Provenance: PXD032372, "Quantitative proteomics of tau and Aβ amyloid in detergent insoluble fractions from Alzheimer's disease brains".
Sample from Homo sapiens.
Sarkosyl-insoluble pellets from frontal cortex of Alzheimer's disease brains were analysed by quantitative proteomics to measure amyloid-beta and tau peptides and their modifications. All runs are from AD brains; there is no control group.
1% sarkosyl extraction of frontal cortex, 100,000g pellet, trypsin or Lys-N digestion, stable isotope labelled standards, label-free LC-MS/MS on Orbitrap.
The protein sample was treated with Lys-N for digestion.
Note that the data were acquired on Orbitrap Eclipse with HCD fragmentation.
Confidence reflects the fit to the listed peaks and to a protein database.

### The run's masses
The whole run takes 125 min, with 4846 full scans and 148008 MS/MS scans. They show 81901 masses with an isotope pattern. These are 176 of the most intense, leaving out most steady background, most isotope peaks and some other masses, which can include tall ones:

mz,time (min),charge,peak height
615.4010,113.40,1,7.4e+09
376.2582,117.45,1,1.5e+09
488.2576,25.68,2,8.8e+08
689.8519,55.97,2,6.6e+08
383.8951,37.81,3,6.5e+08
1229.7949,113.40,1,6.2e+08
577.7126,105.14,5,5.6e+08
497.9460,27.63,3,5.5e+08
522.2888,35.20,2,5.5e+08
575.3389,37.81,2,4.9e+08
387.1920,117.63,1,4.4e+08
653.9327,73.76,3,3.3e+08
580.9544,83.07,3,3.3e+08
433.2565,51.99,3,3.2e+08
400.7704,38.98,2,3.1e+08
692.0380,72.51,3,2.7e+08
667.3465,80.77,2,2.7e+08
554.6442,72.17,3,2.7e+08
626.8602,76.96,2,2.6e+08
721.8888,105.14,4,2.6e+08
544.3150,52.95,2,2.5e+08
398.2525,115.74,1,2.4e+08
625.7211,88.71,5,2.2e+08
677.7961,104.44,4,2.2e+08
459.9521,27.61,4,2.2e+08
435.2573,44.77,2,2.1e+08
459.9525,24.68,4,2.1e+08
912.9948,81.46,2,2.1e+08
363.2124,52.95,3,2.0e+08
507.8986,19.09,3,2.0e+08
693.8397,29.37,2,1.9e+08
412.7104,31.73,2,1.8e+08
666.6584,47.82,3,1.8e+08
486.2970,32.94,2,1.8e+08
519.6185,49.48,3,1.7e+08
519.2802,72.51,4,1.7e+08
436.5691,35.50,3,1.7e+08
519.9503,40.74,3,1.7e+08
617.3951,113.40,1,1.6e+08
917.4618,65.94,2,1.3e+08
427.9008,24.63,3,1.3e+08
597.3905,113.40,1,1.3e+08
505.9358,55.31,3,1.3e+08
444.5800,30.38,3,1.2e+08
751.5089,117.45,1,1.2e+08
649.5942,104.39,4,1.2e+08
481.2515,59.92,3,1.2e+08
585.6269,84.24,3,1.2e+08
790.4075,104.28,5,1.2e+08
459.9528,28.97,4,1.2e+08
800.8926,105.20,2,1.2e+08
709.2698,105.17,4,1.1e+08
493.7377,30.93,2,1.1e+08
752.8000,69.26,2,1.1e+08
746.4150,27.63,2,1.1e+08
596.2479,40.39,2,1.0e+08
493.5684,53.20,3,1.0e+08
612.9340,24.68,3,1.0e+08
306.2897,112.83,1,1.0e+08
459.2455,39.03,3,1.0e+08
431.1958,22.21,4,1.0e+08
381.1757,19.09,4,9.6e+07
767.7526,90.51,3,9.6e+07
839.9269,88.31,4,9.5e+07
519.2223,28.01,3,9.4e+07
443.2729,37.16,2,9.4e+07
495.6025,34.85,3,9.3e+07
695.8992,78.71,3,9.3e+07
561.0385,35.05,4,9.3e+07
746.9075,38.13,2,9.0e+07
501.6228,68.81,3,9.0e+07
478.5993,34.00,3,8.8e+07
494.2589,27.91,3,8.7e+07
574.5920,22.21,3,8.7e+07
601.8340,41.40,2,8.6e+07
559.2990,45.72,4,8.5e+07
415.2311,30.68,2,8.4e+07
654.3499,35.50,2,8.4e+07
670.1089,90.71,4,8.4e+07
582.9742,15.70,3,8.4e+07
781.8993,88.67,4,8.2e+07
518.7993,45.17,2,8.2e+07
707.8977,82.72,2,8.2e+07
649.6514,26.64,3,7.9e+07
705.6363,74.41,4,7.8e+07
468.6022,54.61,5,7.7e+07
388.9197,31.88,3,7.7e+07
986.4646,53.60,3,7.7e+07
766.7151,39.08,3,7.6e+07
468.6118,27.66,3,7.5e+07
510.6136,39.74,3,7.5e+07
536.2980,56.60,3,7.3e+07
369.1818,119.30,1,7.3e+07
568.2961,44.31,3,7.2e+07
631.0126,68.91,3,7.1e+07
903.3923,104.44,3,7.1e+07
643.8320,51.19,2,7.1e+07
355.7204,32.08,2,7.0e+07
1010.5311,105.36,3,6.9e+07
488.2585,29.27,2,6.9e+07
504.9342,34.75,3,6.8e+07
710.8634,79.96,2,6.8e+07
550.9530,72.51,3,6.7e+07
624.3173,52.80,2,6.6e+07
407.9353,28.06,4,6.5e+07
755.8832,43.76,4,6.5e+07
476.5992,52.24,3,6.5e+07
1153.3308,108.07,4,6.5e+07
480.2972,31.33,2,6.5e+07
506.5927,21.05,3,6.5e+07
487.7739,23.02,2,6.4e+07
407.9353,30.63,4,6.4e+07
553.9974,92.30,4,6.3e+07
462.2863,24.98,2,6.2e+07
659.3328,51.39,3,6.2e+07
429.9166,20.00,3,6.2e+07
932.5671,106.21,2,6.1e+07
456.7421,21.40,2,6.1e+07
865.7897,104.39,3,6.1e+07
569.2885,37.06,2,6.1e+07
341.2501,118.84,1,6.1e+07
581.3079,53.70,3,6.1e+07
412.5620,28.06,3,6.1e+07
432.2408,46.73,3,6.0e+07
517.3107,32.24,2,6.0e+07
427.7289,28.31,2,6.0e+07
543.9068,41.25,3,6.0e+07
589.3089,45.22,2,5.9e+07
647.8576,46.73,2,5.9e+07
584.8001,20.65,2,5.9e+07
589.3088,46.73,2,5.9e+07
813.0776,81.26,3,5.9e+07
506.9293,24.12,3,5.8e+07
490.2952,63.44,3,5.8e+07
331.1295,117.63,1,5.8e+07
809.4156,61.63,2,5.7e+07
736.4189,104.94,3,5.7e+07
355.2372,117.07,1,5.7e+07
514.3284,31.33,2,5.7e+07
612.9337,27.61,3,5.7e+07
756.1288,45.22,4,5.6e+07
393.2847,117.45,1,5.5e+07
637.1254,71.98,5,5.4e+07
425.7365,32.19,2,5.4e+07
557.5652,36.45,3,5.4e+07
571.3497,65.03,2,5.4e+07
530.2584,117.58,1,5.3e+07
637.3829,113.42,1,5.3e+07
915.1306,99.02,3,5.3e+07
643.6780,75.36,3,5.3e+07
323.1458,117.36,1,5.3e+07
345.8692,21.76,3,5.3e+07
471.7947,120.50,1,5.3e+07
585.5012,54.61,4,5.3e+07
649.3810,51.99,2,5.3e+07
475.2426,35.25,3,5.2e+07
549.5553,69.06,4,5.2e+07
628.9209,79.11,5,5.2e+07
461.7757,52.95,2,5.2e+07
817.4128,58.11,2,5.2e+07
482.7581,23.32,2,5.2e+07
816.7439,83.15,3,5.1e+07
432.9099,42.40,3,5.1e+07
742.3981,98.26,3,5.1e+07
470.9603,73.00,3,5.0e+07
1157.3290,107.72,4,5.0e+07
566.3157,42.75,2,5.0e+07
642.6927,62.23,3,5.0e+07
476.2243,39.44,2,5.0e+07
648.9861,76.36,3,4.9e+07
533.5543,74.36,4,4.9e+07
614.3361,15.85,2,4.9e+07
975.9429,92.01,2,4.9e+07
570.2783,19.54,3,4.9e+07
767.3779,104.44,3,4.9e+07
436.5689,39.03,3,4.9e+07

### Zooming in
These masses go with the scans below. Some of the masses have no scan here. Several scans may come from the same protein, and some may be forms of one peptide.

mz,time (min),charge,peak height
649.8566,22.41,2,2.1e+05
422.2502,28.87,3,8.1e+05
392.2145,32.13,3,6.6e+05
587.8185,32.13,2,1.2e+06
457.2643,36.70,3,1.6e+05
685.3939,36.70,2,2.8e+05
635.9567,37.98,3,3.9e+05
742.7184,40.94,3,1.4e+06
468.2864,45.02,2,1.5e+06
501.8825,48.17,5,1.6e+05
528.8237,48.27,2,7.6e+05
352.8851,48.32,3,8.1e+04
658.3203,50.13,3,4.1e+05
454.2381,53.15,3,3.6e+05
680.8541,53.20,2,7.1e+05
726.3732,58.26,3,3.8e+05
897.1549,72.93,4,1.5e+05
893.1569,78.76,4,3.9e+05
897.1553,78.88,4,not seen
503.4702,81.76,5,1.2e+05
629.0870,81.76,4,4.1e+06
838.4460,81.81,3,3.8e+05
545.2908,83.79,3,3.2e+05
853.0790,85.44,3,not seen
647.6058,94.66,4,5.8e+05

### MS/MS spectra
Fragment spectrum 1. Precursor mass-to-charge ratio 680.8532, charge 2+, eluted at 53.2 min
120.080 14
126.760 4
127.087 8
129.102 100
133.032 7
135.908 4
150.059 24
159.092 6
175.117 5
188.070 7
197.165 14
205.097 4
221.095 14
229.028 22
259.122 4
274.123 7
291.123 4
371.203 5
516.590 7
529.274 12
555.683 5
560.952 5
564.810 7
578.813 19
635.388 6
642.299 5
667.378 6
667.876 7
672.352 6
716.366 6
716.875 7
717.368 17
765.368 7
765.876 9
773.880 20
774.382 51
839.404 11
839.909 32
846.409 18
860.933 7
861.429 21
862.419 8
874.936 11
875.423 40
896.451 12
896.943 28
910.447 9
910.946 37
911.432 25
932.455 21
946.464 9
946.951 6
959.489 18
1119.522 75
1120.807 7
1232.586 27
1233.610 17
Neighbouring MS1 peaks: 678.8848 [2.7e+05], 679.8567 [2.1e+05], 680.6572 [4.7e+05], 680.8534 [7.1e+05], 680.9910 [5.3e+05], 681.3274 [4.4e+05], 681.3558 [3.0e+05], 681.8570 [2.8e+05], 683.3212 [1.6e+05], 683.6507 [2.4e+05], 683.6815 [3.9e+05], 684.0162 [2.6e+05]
Assignments: 1119.522 -> y8 | 578.813 -> b9^2+ | 846.409 -> y6 | 959.489 -> y7 | 717.368 -> y5 | 529.274 -> b8^2+ | 159.092 -> Imm-W | 205.097 -> y1
Peptide matches:
#1 KIC(+57.02)IEQREVW 99%
From: Rabphilin-3A (RPH3A, Q9Y2J0)

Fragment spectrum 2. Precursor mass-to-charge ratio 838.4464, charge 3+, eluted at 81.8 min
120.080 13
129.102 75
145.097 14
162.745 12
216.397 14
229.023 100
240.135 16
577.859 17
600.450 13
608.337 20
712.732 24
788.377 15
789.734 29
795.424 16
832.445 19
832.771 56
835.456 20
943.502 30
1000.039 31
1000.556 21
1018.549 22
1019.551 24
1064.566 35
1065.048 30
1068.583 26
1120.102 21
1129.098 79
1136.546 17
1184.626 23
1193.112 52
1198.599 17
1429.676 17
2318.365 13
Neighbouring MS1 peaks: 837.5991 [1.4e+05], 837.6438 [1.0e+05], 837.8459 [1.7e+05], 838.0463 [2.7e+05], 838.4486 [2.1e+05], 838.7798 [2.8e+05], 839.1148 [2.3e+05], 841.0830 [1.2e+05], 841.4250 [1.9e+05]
Assignments: 1129.098 -> y19^2+ | 832.771 -> p-NH3^3+ | 1193.112 -> y20^2+ | 1064.566 -> y18^2+ | 1000.039 -> y17^2+ | 943.502 -> y16^2+ | 1184.626 -> y20-NH3^2+ | 1120.102 -> y19-H2O^2+ | 835.456 -> y14^2+ | 832.445 -> p-H2O^3+ | 577.859 -> y10^2+ | 240.135 -> b2-NH3 | 120.080 -> b2-H2O^2+
Peptide matches:
#1 KQEELTDEEKEIINRVIARAE 90%
From: Rabphilin-3A (RPH3A, Q9Y2J0)

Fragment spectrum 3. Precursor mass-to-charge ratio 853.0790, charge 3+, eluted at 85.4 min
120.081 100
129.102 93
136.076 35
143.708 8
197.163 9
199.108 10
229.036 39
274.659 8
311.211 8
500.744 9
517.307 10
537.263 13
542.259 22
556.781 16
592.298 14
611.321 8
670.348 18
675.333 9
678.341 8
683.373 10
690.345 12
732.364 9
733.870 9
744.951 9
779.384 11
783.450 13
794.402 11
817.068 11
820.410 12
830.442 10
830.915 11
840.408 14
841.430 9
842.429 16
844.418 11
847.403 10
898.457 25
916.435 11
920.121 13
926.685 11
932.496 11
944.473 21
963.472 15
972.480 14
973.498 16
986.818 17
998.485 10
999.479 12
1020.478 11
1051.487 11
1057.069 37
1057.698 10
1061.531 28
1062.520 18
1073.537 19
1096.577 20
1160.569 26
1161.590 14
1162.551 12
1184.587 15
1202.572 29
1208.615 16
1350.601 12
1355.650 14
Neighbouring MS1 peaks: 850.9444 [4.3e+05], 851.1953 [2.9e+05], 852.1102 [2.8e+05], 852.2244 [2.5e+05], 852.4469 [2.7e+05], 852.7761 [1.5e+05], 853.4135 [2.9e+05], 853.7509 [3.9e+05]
Assignments: 120.081 -> Imm-F | 136.076 -> Imm-Y | 1202.572 -> b10 | 1061.531 -> y9 | 898.457 -> y8 | 542.259 -> y5 | 944.473 -> b8 | 1073.537 -> b9 | 670.348 -> y6 | 1208.615 -> y10 | 1355.650 -> y11 | 537.263 -> b9^2+ | 783.450 -> y7 | 999.479 -> b16-H2O^2+ | 830.442 -> b7 | 847.403 -> p-NH3^3+ | 683.373 -> b6 | 675.333 -> b11^2+ | 678.341 -> y11^2+
Peptide matches:
#1 KTLNPEFNEEFFYDIKHSDLA 99%
From: Rabphilin-3A (RPH3A, Q9Y2J0)

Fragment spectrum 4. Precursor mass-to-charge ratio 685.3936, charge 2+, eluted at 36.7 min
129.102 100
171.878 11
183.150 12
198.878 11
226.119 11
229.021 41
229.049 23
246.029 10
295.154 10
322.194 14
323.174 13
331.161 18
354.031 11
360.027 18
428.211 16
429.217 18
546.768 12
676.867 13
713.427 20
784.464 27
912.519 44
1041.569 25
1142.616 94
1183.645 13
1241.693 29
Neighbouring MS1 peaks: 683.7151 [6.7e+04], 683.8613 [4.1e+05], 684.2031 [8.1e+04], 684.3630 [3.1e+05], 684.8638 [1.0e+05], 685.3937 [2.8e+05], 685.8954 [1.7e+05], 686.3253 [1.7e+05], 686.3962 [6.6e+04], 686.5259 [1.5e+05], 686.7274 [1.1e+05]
Assignments: 1142.616 -> y10 | 912.519 -> y8 | 1241.693 -> y11 | 784.464 -> y7 | 1041.569 -> y9 | 713.427 -> y6 | 331.161 -> y3 | 676.867 -> p-NH3^2+ | 226.119 -> int(PQ)
Peptide matches:
#1 KVTEQALLRPQS 99%
From: Pleckstrin homology domain-containing family A member 1 (PLEKHA1, Q9HB21)

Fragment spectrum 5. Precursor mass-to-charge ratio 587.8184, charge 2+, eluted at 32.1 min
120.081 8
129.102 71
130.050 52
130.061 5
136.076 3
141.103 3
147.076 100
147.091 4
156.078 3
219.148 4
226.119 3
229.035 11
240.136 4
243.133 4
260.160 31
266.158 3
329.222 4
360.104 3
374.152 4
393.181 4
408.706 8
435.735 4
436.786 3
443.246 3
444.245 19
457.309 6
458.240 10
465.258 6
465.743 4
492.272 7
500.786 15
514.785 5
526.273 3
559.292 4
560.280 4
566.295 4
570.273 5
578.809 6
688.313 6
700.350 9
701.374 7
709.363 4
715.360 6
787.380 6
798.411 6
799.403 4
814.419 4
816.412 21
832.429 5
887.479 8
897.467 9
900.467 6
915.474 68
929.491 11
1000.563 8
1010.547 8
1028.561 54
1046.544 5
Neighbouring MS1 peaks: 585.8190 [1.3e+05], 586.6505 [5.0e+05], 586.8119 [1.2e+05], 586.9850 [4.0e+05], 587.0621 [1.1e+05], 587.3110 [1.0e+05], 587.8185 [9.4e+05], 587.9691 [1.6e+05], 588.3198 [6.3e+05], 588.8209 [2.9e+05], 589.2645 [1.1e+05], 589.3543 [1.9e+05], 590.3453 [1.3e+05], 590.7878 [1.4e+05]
Assignments: 147.076 -> y1 | 915.474 -> b8 | 1028.561 -> b9 | 130.050 -> y1-NH3 | 260.160 -> y2 | 816.412 -> b7 | 444.245 -> int(SLKD) | 458.240 -> b8^2+ | 897.467 -> b8-H2O | 1010.547 -> b9-H2O | 1000.563 -> a9 | 887.479 -> a8 | 408.706 -> b7^2+ | 701.374 -> b6 | 798.411 -> b7-H2O | 578.809 -> p-H2O^2+ | 457.309 -> b4 | 1046.544 -> y9 | 514.785 -> b9^2+ | 329.222 -> b3 | 243.133 -> y2-NH3 | 360.104 -> int(DED)
Peptide matches:
#1 KSLKDEDVLQ 99%
From: Very-long-chain enoyl-CoA reductase (TECR, Q9NZ01)

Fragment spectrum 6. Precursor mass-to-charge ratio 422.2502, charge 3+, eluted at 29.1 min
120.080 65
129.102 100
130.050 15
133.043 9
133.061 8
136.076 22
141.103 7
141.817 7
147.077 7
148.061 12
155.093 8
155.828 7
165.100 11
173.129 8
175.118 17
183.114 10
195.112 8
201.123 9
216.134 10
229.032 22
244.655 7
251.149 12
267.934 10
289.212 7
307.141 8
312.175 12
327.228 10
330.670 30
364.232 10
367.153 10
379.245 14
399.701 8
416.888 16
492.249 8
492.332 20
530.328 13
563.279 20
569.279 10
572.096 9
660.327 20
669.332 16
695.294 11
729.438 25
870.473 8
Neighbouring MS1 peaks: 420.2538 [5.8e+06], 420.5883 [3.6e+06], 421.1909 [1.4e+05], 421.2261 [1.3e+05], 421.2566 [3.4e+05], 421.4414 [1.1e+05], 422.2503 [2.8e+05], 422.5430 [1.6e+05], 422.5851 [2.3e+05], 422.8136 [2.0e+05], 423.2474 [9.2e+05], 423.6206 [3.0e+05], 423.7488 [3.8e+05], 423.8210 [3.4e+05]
Assignments: 330.670 -> y7^2+ | 563.279 -> y6 | 492.332 -> b4 | 660.327 -> y7 | 379.245 -> b3 | 133.061 -> y1
Peptide matches:
#1 KLHLLPGASKSN 90%
From: Rabphilin-3A (RPH3A, Q9Y2J0)

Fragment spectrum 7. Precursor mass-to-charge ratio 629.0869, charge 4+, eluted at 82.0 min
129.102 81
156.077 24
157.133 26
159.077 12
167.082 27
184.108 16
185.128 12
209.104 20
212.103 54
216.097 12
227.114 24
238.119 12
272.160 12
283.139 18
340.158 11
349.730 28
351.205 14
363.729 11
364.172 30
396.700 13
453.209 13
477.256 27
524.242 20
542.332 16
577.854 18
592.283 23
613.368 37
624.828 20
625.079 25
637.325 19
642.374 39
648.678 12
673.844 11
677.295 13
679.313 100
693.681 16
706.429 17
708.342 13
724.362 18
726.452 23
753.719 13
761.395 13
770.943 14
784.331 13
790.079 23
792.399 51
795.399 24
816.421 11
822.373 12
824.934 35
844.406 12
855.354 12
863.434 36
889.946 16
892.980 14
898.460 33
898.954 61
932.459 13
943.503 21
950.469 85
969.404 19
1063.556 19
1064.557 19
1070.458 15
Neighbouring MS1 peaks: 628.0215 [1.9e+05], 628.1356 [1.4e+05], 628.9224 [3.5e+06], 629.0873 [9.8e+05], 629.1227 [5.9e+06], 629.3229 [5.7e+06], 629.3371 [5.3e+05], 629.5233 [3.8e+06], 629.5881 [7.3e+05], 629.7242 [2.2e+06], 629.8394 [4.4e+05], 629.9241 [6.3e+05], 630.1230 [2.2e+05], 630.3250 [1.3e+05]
The same neutral mass as scan 2, in a different charge state and at about the same time. Recurring here: scan 2's y10^2+, y16^2+ and y18^2+.
Assignments: 642.374 -> y11^2+ | 625.079 -> p-NH3^4+ 13C | 943.503 -> y16^2+ | 624.828 -> p-NH3^4+ | 1064.557 -> y18^2+ | 577.854 -> y10^2+ | 706.429 -> y12^2+ | 892.980 -> y15^2+ | 770.943 -> y13^2+ | 844.406 -> b7
Peptide matches:
#1 KQEELTDEEKEIINRVIARAE 90%
From: Rabphilin-3A (RPH3A, Q9Y2J0)
Probable co-eluting peptide: KKVADALTNAVAHVDDM(+15.99)PNALSALSDLHAH [z=5] - 156.077 -> y1 | 227.114 -> y2 | 364.172 -> y3 | 477.256 -> y4 | 542.332 -> b5 | 592.283 -> y5 | 613.368 -> b6 | 679.313 -> y6 | 726.452 -> b7 | 792.399 -> y7 | 863.434 -> y8 | 950.469 -> y9 | 1063.556 -> y10

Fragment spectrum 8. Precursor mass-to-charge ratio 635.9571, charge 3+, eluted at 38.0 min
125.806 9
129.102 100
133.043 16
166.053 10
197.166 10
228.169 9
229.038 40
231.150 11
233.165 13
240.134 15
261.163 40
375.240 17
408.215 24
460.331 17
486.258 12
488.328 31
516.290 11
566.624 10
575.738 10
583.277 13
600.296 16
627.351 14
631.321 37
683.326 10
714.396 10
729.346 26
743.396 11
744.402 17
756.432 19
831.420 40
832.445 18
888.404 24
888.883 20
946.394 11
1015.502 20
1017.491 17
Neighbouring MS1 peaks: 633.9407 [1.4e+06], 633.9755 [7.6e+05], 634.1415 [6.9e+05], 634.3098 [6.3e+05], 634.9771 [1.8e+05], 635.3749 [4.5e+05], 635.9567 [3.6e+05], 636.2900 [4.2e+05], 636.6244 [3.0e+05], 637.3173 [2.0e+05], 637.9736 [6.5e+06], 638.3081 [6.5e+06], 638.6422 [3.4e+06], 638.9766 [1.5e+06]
Assignments: 831.420 -> y7 | 631.321 -> y5 | 729.346 -> b6 | 1017.491 -> y9 | 744.402 -> y6 | 133.043 -> Imm-C(cam) | 600.296 -> b5 | 240.134 -> b2-H2O | 583.277 -> b5-NH3 | 486.258 -> b4 | 516.290 -> y4 | 946.394 -> b8
Peptide matches:
#1 KEEVNEC(+57.02)GESIDRNNL 99%
From: Pleckstrin homology domain-containing family A member 1 (PLEKHA1, Q9HB21)

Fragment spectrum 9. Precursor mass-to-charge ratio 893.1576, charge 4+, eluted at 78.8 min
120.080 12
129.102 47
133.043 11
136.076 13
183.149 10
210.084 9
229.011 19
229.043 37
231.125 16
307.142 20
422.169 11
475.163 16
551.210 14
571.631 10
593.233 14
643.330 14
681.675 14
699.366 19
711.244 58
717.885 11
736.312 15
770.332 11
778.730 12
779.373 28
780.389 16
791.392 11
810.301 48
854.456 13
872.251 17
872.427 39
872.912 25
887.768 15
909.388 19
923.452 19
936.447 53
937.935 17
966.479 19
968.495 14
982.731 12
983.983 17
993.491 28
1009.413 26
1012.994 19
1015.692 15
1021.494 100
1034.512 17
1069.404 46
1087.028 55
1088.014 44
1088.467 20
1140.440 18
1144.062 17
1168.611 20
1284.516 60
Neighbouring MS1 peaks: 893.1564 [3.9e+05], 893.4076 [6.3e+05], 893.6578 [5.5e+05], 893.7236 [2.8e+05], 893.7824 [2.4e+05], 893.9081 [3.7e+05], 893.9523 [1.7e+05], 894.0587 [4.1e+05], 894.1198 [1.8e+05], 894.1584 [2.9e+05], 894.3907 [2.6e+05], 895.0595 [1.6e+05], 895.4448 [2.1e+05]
Assignments: 1021.494 -> b19^2+ | 1284.516 -> y11 | 711.244 -> y5 | 1087.028 -> b20^2+ | 936.447 -> b17^2+ | 810.301 -> y6 | 129.102 -> y1-H2O | 1069.404 -> y8 | 872.427 -> b16^2+ | 779.373 -> b14^2+ | 307.142 -> y2 | 909.388 -> y7 | 699.366 -> b13^2+ | 1012.994 -> b19-NH3^2+ | 1140.440 -> y9 | 983.983 -> b18-H2O^2+ | 887.768 -> b25^3+ | 551.210 -> y4 | 422.169 -> y3 | 133.043 -> Imm-C(cam)
Peptide matches:
#1 KNVAGDGVNRC(+57.02)ILC(+57.02)GEQLGMLGSAC(+57.02)VVC(+57.02)EDC(+57.02)K 90%
From: Rabphilin-3A (RPH3A, Q9Y2J0)

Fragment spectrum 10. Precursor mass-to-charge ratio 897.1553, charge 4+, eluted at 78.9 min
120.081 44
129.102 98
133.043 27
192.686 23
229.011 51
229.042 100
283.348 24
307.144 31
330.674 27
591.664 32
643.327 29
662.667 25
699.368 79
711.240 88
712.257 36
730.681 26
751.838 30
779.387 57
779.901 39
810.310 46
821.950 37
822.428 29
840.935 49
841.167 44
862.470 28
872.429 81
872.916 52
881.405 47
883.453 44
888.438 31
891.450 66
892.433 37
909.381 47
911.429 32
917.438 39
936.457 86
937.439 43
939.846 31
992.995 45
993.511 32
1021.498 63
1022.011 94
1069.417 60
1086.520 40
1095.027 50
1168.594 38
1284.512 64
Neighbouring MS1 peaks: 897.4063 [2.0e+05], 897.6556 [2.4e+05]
Against scan 9, the neutral mass is about 15.99 Da heavier. Recurring here: scan 9's b17^2+, b19^2+, y2, y5, y6, y7, y8 and y11. Shifted by that mass, divided by the ion's charge: scan 9's b20^2+ to 1095.027.
Assignments: 129.102 -> y1-H2O | 711.240 -> y5 | 936.457 -> b17^2+ | 872.429 -> b16^2+ | 699.368 -> b13^2+ | 1284.512 -> y11 | 1021.498 -> b19^2+ | 1069.417 -> y8 | 779.387 -> b14^2+ | 1095.027 -> b20^2+ | 909.381 -> y7 | 810.310 -> y6 | 992.995 -> b18^2+ | 1086.520 -> b20-NH3^2+ | 993.511 -> b10-H2O | 307.144 -> y2 | 133.043 -> Imm-C(cam)
Peptide matches:
#1 KNVAGDGVNRC(+57.02)ILC(+57.02)GEQLGM(+15.99)LGSAC(+57.02)VVC(+57.02)EDC(+57.02)K 90%
From: Rabphilin-3A (RPH3A, Q9Y2J0)

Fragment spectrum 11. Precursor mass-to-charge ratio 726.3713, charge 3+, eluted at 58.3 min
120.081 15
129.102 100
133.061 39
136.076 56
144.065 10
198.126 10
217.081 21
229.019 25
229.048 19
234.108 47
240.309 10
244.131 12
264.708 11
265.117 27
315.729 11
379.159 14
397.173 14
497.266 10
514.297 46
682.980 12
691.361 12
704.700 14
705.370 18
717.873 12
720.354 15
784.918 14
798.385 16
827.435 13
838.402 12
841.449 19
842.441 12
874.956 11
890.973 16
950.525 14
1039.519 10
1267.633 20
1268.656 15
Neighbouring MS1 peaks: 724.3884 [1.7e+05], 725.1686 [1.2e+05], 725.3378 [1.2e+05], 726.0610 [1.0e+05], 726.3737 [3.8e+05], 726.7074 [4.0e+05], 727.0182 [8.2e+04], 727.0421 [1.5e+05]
Assignments: 136.076 -> Imm-Y | 234.108 -> y2 | 514.297 -> b5 | 133.061 -> y1 | 265.117 -> int(YT) | 217.081 -> y2-NH3 | 841.449 -> b15^2+ | 890.973 -> b16^2+ | 720.354 -> y6-H2O | 379.159 -> y3-H2O | 397.173 -> y3 | 827.435 -> b8 | 497.266 -> b5-NH3
Peptide matches:
#1 KNSAIPSELNEKQELVYTN 90%
From: Optineurin (OPTN, Q96CV9)

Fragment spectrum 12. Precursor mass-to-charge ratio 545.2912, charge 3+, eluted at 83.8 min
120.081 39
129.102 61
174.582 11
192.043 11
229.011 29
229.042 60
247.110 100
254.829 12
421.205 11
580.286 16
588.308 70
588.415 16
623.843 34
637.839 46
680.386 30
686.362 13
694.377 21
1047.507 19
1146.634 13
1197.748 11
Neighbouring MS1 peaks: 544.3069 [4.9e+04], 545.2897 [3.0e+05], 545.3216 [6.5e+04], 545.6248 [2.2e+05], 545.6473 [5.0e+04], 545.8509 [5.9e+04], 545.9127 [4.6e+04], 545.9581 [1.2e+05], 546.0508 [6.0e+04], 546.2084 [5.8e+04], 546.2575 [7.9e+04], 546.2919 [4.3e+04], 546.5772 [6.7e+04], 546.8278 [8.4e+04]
Assignments: 247.110 -> y2 | 588.308 -> b9^2+ | 637.839 -> b10^2+ | 120.081 -> Imm-F | 694.377 -> b11^2+
Peptide matches:
#1 KNFNIC(+57.02)LERVIPM 90%
From: Rabphilin-3A (RPH3A, Q9Y2J0)

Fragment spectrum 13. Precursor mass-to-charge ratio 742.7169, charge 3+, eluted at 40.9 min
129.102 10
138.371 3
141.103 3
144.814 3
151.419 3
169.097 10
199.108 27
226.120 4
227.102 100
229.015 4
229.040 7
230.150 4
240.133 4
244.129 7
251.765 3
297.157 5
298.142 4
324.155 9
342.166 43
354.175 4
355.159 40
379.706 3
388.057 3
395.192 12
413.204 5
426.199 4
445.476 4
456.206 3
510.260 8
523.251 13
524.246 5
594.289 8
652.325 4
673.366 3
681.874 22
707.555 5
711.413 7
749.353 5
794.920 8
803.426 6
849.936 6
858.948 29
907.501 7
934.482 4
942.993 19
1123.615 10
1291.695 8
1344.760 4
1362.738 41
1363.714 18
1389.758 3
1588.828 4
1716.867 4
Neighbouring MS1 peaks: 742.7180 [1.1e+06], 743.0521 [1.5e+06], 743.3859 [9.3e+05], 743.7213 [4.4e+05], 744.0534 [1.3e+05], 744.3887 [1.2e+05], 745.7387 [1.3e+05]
Assignments: 227.102 -> y2-H2O | 342.166 -> y3 | 1362.738 -> b13 | 355.159 -> int(PEQ) | 858.948 -> b16^2+ | 681.874 -> b13^2+ | 942.993 -> b18^2+ | 523.251 -> int(PEQPA) | 395.192 -> y4-H2O | 169.097 -> int(PA) | 1123.615 -> b10 | 324.155 -> y3-H2O | 594.289 -> int(PAAPEQ) | 1291.695 -> b12 | 794.920 -> b15^2+ | 510.260 -> y5 | 711.413 -> b6 | 849.936 -> b16-H2O^2+ | 749.353 -> y7-H2O | 413.204 -> y4 | 297.157 -> int(QPA) | 1588.828 -> b15 | 240.133 -> int(PAA) | 426.199 -> int(APEQ) | 934.482 -> b18-NH3^2+ | 298.142 -> int(EPA) | 1716.867 -> b16 | 354.175 -> int(PQQ) | 230.150 -> b2 | 226.120 -> int(PQ) | 673.366 -> b13-NH3^2+ | 141.103 -> int(PA-CO)
Peptide matches:
#1 KTKPQQPVSEPAAPEQPAPEP 90%
From: Rabphilin-3A (RPH3A, Q9Y2J0)

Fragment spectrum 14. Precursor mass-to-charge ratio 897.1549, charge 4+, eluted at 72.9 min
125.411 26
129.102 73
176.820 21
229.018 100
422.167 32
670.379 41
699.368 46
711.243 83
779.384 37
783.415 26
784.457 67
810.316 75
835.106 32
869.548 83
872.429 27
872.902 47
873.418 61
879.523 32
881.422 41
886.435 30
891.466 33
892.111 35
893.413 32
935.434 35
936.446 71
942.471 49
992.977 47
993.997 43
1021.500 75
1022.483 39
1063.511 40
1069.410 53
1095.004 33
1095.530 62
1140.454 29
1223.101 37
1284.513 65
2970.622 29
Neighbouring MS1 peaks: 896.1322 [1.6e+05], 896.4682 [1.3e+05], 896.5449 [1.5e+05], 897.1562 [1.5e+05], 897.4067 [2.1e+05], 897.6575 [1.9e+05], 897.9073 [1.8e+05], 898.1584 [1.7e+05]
Same precursor as scan 10, but 6 min earlier. Shared peaks include that scan's b17^2+, b18^2+, b19^2+, b20^2+, y5, y6, y8 and y11.
Assignments: 711.243 -> y5 | 1021.500 -> b19^2+ | 810.316 -> y6 | 129.102 -> y1-H2O | 936.446 -> b17^2+ | 1284.513 -> y11 | 1069.410 -> y8 | 992.977 -> b18^2+ | 699.368 -> b13^2+ | 779.384 -> b14^2+ | 1095.004 -> b20^2+ | 422.167 -> y3 | 1140.454 -> y9 | 872.429 -> b16^2+
Peptide matches:
#1 KNVAGDGVNRC(+57.02)ILC(+57.02)GEQLGM(+15.99)LGSAC(+57.02)VVC(+57.02)EDC(+57.02)K 90%
From: Rabphilin-3A (RPH3A, Q9Y2J0)

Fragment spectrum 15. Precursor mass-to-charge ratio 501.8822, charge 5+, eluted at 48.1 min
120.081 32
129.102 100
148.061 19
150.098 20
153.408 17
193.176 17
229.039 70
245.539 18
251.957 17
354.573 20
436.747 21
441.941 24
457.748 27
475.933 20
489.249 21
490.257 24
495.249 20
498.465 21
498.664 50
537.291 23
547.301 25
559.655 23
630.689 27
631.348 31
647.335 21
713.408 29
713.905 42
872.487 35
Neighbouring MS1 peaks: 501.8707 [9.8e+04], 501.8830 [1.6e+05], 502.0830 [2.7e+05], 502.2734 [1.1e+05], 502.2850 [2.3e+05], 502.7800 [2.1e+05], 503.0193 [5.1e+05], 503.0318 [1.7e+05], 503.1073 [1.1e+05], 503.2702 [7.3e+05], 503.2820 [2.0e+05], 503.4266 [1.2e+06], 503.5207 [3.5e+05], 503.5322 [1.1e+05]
Assignments: 713.905 -> y13^2+ 13C | 872.487 -> y7 | 120.081 -> b2-H2O^2+ | 713.408 -> y13^2+ | 630.689 -> y17^3+ | 647.335 -> y5 | 436.747 -> y7^2+ | 148.061 -> y1
Peptide matches:
#1 KQM(+15.99)VIDVLHPGKATVPKTEIRE 60%
From: Small ribosomal subunit protein eS24 (RPS24, P62847), if the peptide is right

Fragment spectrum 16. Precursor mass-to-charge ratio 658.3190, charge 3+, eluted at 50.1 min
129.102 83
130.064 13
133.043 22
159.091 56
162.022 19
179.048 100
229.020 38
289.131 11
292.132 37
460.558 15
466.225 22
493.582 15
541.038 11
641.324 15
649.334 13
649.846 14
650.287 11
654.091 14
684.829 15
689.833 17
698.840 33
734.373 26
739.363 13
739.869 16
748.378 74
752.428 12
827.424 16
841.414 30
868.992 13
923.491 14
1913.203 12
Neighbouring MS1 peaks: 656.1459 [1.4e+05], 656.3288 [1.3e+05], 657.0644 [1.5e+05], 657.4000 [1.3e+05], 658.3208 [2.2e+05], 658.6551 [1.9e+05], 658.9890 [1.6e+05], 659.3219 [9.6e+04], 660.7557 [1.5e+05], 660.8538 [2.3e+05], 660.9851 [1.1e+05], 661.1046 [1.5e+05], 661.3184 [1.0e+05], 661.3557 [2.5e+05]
Assignments: 179.048 -> y1 | 748.378 -> b13^2+ | 159.091 -> Imm-W | 292.132 -> y2 | 698.840 -> b12^2+ | 841.414 -> b14^2+ | 133.043 -> Imm-C(cam) | 689.833 -> b12-H2O^2+ | 739.869 -> b13-H2O^2+ 13C | 739.363 -> b13-H2O^2+ | 289.131 -> b2
Peptide matches:
#1 KC(+57.02)GVETNNRLHSVWLC(+57.02) 90%
From: Rabphilin-3A (RPH3A, Q9Y2J0)

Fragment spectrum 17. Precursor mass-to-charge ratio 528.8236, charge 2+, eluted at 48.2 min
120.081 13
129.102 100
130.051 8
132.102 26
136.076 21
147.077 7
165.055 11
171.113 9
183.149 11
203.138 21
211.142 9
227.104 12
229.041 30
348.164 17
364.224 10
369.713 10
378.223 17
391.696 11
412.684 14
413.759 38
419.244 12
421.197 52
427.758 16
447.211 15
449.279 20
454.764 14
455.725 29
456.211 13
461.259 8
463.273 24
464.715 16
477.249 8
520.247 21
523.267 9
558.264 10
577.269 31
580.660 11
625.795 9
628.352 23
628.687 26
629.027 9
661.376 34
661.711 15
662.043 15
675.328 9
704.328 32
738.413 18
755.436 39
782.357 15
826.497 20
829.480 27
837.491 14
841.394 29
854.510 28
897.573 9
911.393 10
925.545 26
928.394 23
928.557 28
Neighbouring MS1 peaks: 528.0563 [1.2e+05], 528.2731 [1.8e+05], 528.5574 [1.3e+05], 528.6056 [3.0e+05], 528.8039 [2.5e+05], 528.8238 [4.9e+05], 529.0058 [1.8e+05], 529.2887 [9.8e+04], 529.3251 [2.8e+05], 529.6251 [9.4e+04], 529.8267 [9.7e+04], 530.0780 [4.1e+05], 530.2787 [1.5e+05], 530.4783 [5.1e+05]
Assignments: 755.436 -> b6 | 928.557 -> y8 | 854.510 -> b7 | 829.480 -> y7 | 925.545 -> b8 | 132.102 -> y1 | 463.273 -> b8^2+ | 203.138 -> y2 | 738.413 -> b6-NH3 | 378.223 -> b6^2+ | 427.758 -> b7^2+ | 454.764 -> b8-NH3^2+ | 837.491 -> b7-NH3 | 419.244 -> b7-NH3^2+ | 369.713 -> b6-NH3^2+ | 211.142 -> b2-NH3
Peptide matches:
#1 KVERLEVAL 90%
From: Optineurin (OPTN, Q96CV9)

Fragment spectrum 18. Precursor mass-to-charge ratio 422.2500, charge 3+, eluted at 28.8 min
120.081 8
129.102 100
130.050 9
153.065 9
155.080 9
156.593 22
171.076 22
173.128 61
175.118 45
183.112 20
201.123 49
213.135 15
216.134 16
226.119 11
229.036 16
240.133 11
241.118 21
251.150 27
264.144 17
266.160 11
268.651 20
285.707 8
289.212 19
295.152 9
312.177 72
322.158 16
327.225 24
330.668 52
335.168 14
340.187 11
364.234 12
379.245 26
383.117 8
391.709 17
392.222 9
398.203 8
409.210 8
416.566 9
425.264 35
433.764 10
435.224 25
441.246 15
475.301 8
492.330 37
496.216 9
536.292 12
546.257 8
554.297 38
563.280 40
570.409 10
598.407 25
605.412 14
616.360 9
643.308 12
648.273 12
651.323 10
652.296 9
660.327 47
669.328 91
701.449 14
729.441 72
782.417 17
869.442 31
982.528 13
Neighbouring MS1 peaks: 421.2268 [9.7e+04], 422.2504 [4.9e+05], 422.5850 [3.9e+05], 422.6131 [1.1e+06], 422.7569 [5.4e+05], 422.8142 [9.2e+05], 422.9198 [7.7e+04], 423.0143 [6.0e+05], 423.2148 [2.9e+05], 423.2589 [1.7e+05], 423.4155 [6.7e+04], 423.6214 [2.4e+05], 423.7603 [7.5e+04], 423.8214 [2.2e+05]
Same precursor as scan 6 and at about the same time. Shared peaks include that scan's b3, b4, y6, y7 and y7^2+.
Assignments: 330.668 -> y7^2+ | 660.327 -> y7 | 563.280 -> y6 | 492.330 -> b4 | 379.245 -> b3 | 435.224 -> y4 | 322.158 -> y7-NH3^2+ | 605.412 -> b5 | 643.308 -> y7-NH3 | 475.301 -> b4-NH3 | 546.257 -> y6-NH3
Peptide matches:
#1 KLHLLPGASKSN 90%
From: Rabphilin-3A (RPH3A, Q9Y2J0)

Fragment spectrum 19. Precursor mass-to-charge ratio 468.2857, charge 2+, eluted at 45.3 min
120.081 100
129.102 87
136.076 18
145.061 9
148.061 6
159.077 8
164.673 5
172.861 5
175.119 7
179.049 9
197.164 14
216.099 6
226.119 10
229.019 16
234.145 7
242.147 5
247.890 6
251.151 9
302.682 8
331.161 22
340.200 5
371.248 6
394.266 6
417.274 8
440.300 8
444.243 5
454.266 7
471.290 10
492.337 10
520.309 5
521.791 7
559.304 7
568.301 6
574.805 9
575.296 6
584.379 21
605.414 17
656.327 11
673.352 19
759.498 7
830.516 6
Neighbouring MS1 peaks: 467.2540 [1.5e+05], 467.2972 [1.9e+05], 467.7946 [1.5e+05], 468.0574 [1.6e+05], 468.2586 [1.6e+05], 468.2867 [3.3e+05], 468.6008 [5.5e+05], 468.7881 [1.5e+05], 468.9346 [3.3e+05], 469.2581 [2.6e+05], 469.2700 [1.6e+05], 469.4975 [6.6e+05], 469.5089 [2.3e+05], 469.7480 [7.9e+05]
Against scan 18, the neutral mass is about 329.17 Da lighter. Recurring here: scan 18's b4 and b5. Shifted by that mass: that scan's y7 to 331.161 (y4 here).
Assignments: 331.161 -> y4 | 605.414 -> b5 | 492.337 -> b4 | 159.077 -> y2-H2O | 759.498 -> b7 | 830.516 -> b8 | 371.248 -> b7-H2O^2+ | 216.099 -> y3-H2O | 444.243 -> y5
Peptide matches:
#1 KLHLLPGAS 99%
From: Rabphilin-3A (RPH3A, Q9Y2J0) (or a close relative)

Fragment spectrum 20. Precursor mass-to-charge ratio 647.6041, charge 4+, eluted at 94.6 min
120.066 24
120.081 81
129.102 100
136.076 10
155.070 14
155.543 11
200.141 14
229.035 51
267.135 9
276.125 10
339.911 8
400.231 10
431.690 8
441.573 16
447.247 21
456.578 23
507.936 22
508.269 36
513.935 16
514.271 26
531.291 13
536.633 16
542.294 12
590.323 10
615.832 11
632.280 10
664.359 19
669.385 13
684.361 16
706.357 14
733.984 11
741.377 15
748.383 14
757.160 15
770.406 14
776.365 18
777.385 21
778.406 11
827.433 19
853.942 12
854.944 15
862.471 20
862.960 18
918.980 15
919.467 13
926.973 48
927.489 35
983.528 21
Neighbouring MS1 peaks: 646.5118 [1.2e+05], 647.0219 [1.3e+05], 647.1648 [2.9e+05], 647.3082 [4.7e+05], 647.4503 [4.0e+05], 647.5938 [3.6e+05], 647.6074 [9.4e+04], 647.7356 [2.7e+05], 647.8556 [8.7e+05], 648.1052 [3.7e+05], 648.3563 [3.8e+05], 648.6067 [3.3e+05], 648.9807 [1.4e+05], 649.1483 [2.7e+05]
Assignments: 120.081 -> Imm-F | 926.973 -> b16^2+ | 514.271 -> b13^3+ 13C | 120.066 -> y1 | 456.578 -> b11^3+ | 983.528 -> b17^2+ | 777.385 -> b6 | 862.471 -> b15^2+ | 684.361 -> b11^2+ | 513.935 -> b13^3+ | 770.406 -> b13^2+ | 853.942 -> b15-NH3^2+ | 615.832 -> b10^2+ | 267.135 -> y2
Peptide matches:
#1 KLC(+57.02)FLDKVEPHATIAEIKNLFT 90%
From: Very-long-chain enoyl-CoA reductase (TECR, Q9NZ01)

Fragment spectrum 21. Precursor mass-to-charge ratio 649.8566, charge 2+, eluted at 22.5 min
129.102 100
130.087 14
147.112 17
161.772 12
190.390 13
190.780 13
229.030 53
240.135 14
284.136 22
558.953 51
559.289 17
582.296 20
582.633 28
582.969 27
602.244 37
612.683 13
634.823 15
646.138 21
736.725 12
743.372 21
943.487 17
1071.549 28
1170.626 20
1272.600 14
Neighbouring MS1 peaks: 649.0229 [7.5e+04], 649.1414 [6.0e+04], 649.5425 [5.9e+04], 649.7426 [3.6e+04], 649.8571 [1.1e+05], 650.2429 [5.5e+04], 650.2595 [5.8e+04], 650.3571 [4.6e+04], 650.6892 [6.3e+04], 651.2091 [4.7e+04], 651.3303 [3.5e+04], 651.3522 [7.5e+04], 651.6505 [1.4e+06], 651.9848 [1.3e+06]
Assignments: 1071.549 -> y10 | 743.372 -> y7 | 1170.626 -> y11 | 559.289 -> y5 | 943.487 -> y9
Peptide matches:
#1 KVQTVSPREPAS 90%
From: Pleckstrin homology domain-containing family A member 1 (PLEKHA1, Q9HB21)

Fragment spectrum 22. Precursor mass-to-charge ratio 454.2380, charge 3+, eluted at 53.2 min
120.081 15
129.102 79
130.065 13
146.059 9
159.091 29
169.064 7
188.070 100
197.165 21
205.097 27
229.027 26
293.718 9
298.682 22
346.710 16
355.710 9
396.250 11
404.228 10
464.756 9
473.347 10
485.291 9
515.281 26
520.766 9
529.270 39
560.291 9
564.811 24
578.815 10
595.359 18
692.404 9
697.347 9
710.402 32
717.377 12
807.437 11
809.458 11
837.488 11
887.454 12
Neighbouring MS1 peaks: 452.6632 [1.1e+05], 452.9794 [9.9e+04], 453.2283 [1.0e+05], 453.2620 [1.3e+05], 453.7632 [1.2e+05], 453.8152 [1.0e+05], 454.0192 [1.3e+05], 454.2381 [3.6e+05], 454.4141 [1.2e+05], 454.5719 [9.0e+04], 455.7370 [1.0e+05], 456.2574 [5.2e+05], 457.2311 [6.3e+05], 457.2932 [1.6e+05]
Same neutral mass as scan 1, at another charge and at about the same time. Recurring here: scan 1's b8^2+, b9^2+, y1 and y5.
Assignments: 529.270 -> b8^2+ | 159.091 -> Imm-W | 205.097 -> y1 | 717.377 -> y5 | 578.815 -> b9^2+ | 464.756 -> b7^2+ | 520.766 -> b8-NH3^2+
Peptide matches:
#1 KIC(+57.02)IEQREVW 90%
From: Rabphilin-3A (RPH3A, Q9Y2J0)

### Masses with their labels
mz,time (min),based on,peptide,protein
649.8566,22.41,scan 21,KVQTVSPREPAS,PLEKHA1
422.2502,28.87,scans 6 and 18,KLHLLPGASKSN,RPH3A
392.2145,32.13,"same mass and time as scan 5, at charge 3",KSLKDEDVLQ,TECR
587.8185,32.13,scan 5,KSLKDEDVLQ,TECR
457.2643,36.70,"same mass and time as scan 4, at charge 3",KVTEQALLRPQS,PLEKHA1
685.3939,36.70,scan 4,KVTEQALLRPQS,PLEKHA1
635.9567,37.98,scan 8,KEEVNEC(+57.02)GESIDRNNL,PLEKHA1
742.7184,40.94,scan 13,KTKPQQPVSEPAAPEQPAPEP,RPH3A
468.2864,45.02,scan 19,KLHLLPGAS,RPH3A (or a close relative)
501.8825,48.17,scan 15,KQM(+15.99)VIDVLHPGKATVPKTEIRE (uncertain),"RPS24, if the peptide is right"
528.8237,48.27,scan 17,KVERLEVAL,OPTN
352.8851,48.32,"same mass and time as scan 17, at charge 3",KVERLEVAL,OPTN
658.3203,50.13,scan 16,KC(+57.02)GVETNNRLHSVWLC(+57.02),RPH3A
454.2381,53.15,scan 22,KIC(+57.02)IEQREVW,RPH3A
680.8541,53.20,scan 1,KIC(+57.02)IEQREVW,RPH3A
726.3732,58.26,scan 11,KNSAIPSELNEKQELVYTN,OPTN
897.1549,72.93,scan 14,KNVAGDGVNRC(+57.02)ILC(+57.02)GEQLGM(+15.99)LGSAC(+57.02)VVC(+57.02)EDC(+57.02)K,RPH3A
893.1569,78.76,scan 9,KNVAGDGVNRC(+57.02)ILC(+57.02)GEQLGMLGSAC(+57.02)VVC(+57.02)EDC(+57.02)K,RPH3A
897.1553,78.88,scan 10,KNVAGDGVNRC(+57.02)ILC(+57.02)GEQLGM(+15.99)LGSAC(+57.02)VVC(+57.02)EDC(+57.02)K,RPH3A
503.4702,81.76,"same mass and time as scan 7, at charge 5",KQEELTDEEKEIINRVIARAE,RPH3A
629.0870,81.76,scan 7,KQEELTDEEKEIINRVIARAE,RPH3A
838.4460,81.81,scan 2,KQEELTDEEKEIINRVIARAE,RPH3A
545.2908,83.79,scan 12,KNFNIC(+57.02)LERVIPM,RPH3A
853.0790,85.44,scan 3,KTLNPEFNEEFFYDIKHSDLA,RPH3A
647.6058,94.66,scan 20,KLC(+57.02)FLDKVEPHATIAEIKNLFT,TECR

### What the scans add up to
- Scans 1, 2, 3, 6, 7, 9, 10, 12, 13, 14, 16, 18, 19 and 22: 9 peptides of Rabphilin-3A (RPH3A, Q9Y2J0). These scans cover residues 46-66, 88-119, 125-150, 174-194, 433-444, 510-522 and 611-631 of its 694 residues. 1 of the peptides could also come from a close relative.
- Scans 4, 8 and 21: 3 peptides of Pleckstrin homology domain-containing family A member 1 (PLEKHA1, Q9HB21). These scans cover residues 157-172 and 357-380 of its 404 residues.
- Scans 5 and 20: 2 peptides of Very-long-chain enoyl-CoA reductase (TECR, Q9NZ01). These scans cover residues 16-37 and 57-66 of its 308 residues.
- Scans 11 and 17: 2 peptides of Optineurin (OPTN, Q96CV9). These scans cover residues 246-254 and 340-358 of its 577 residues.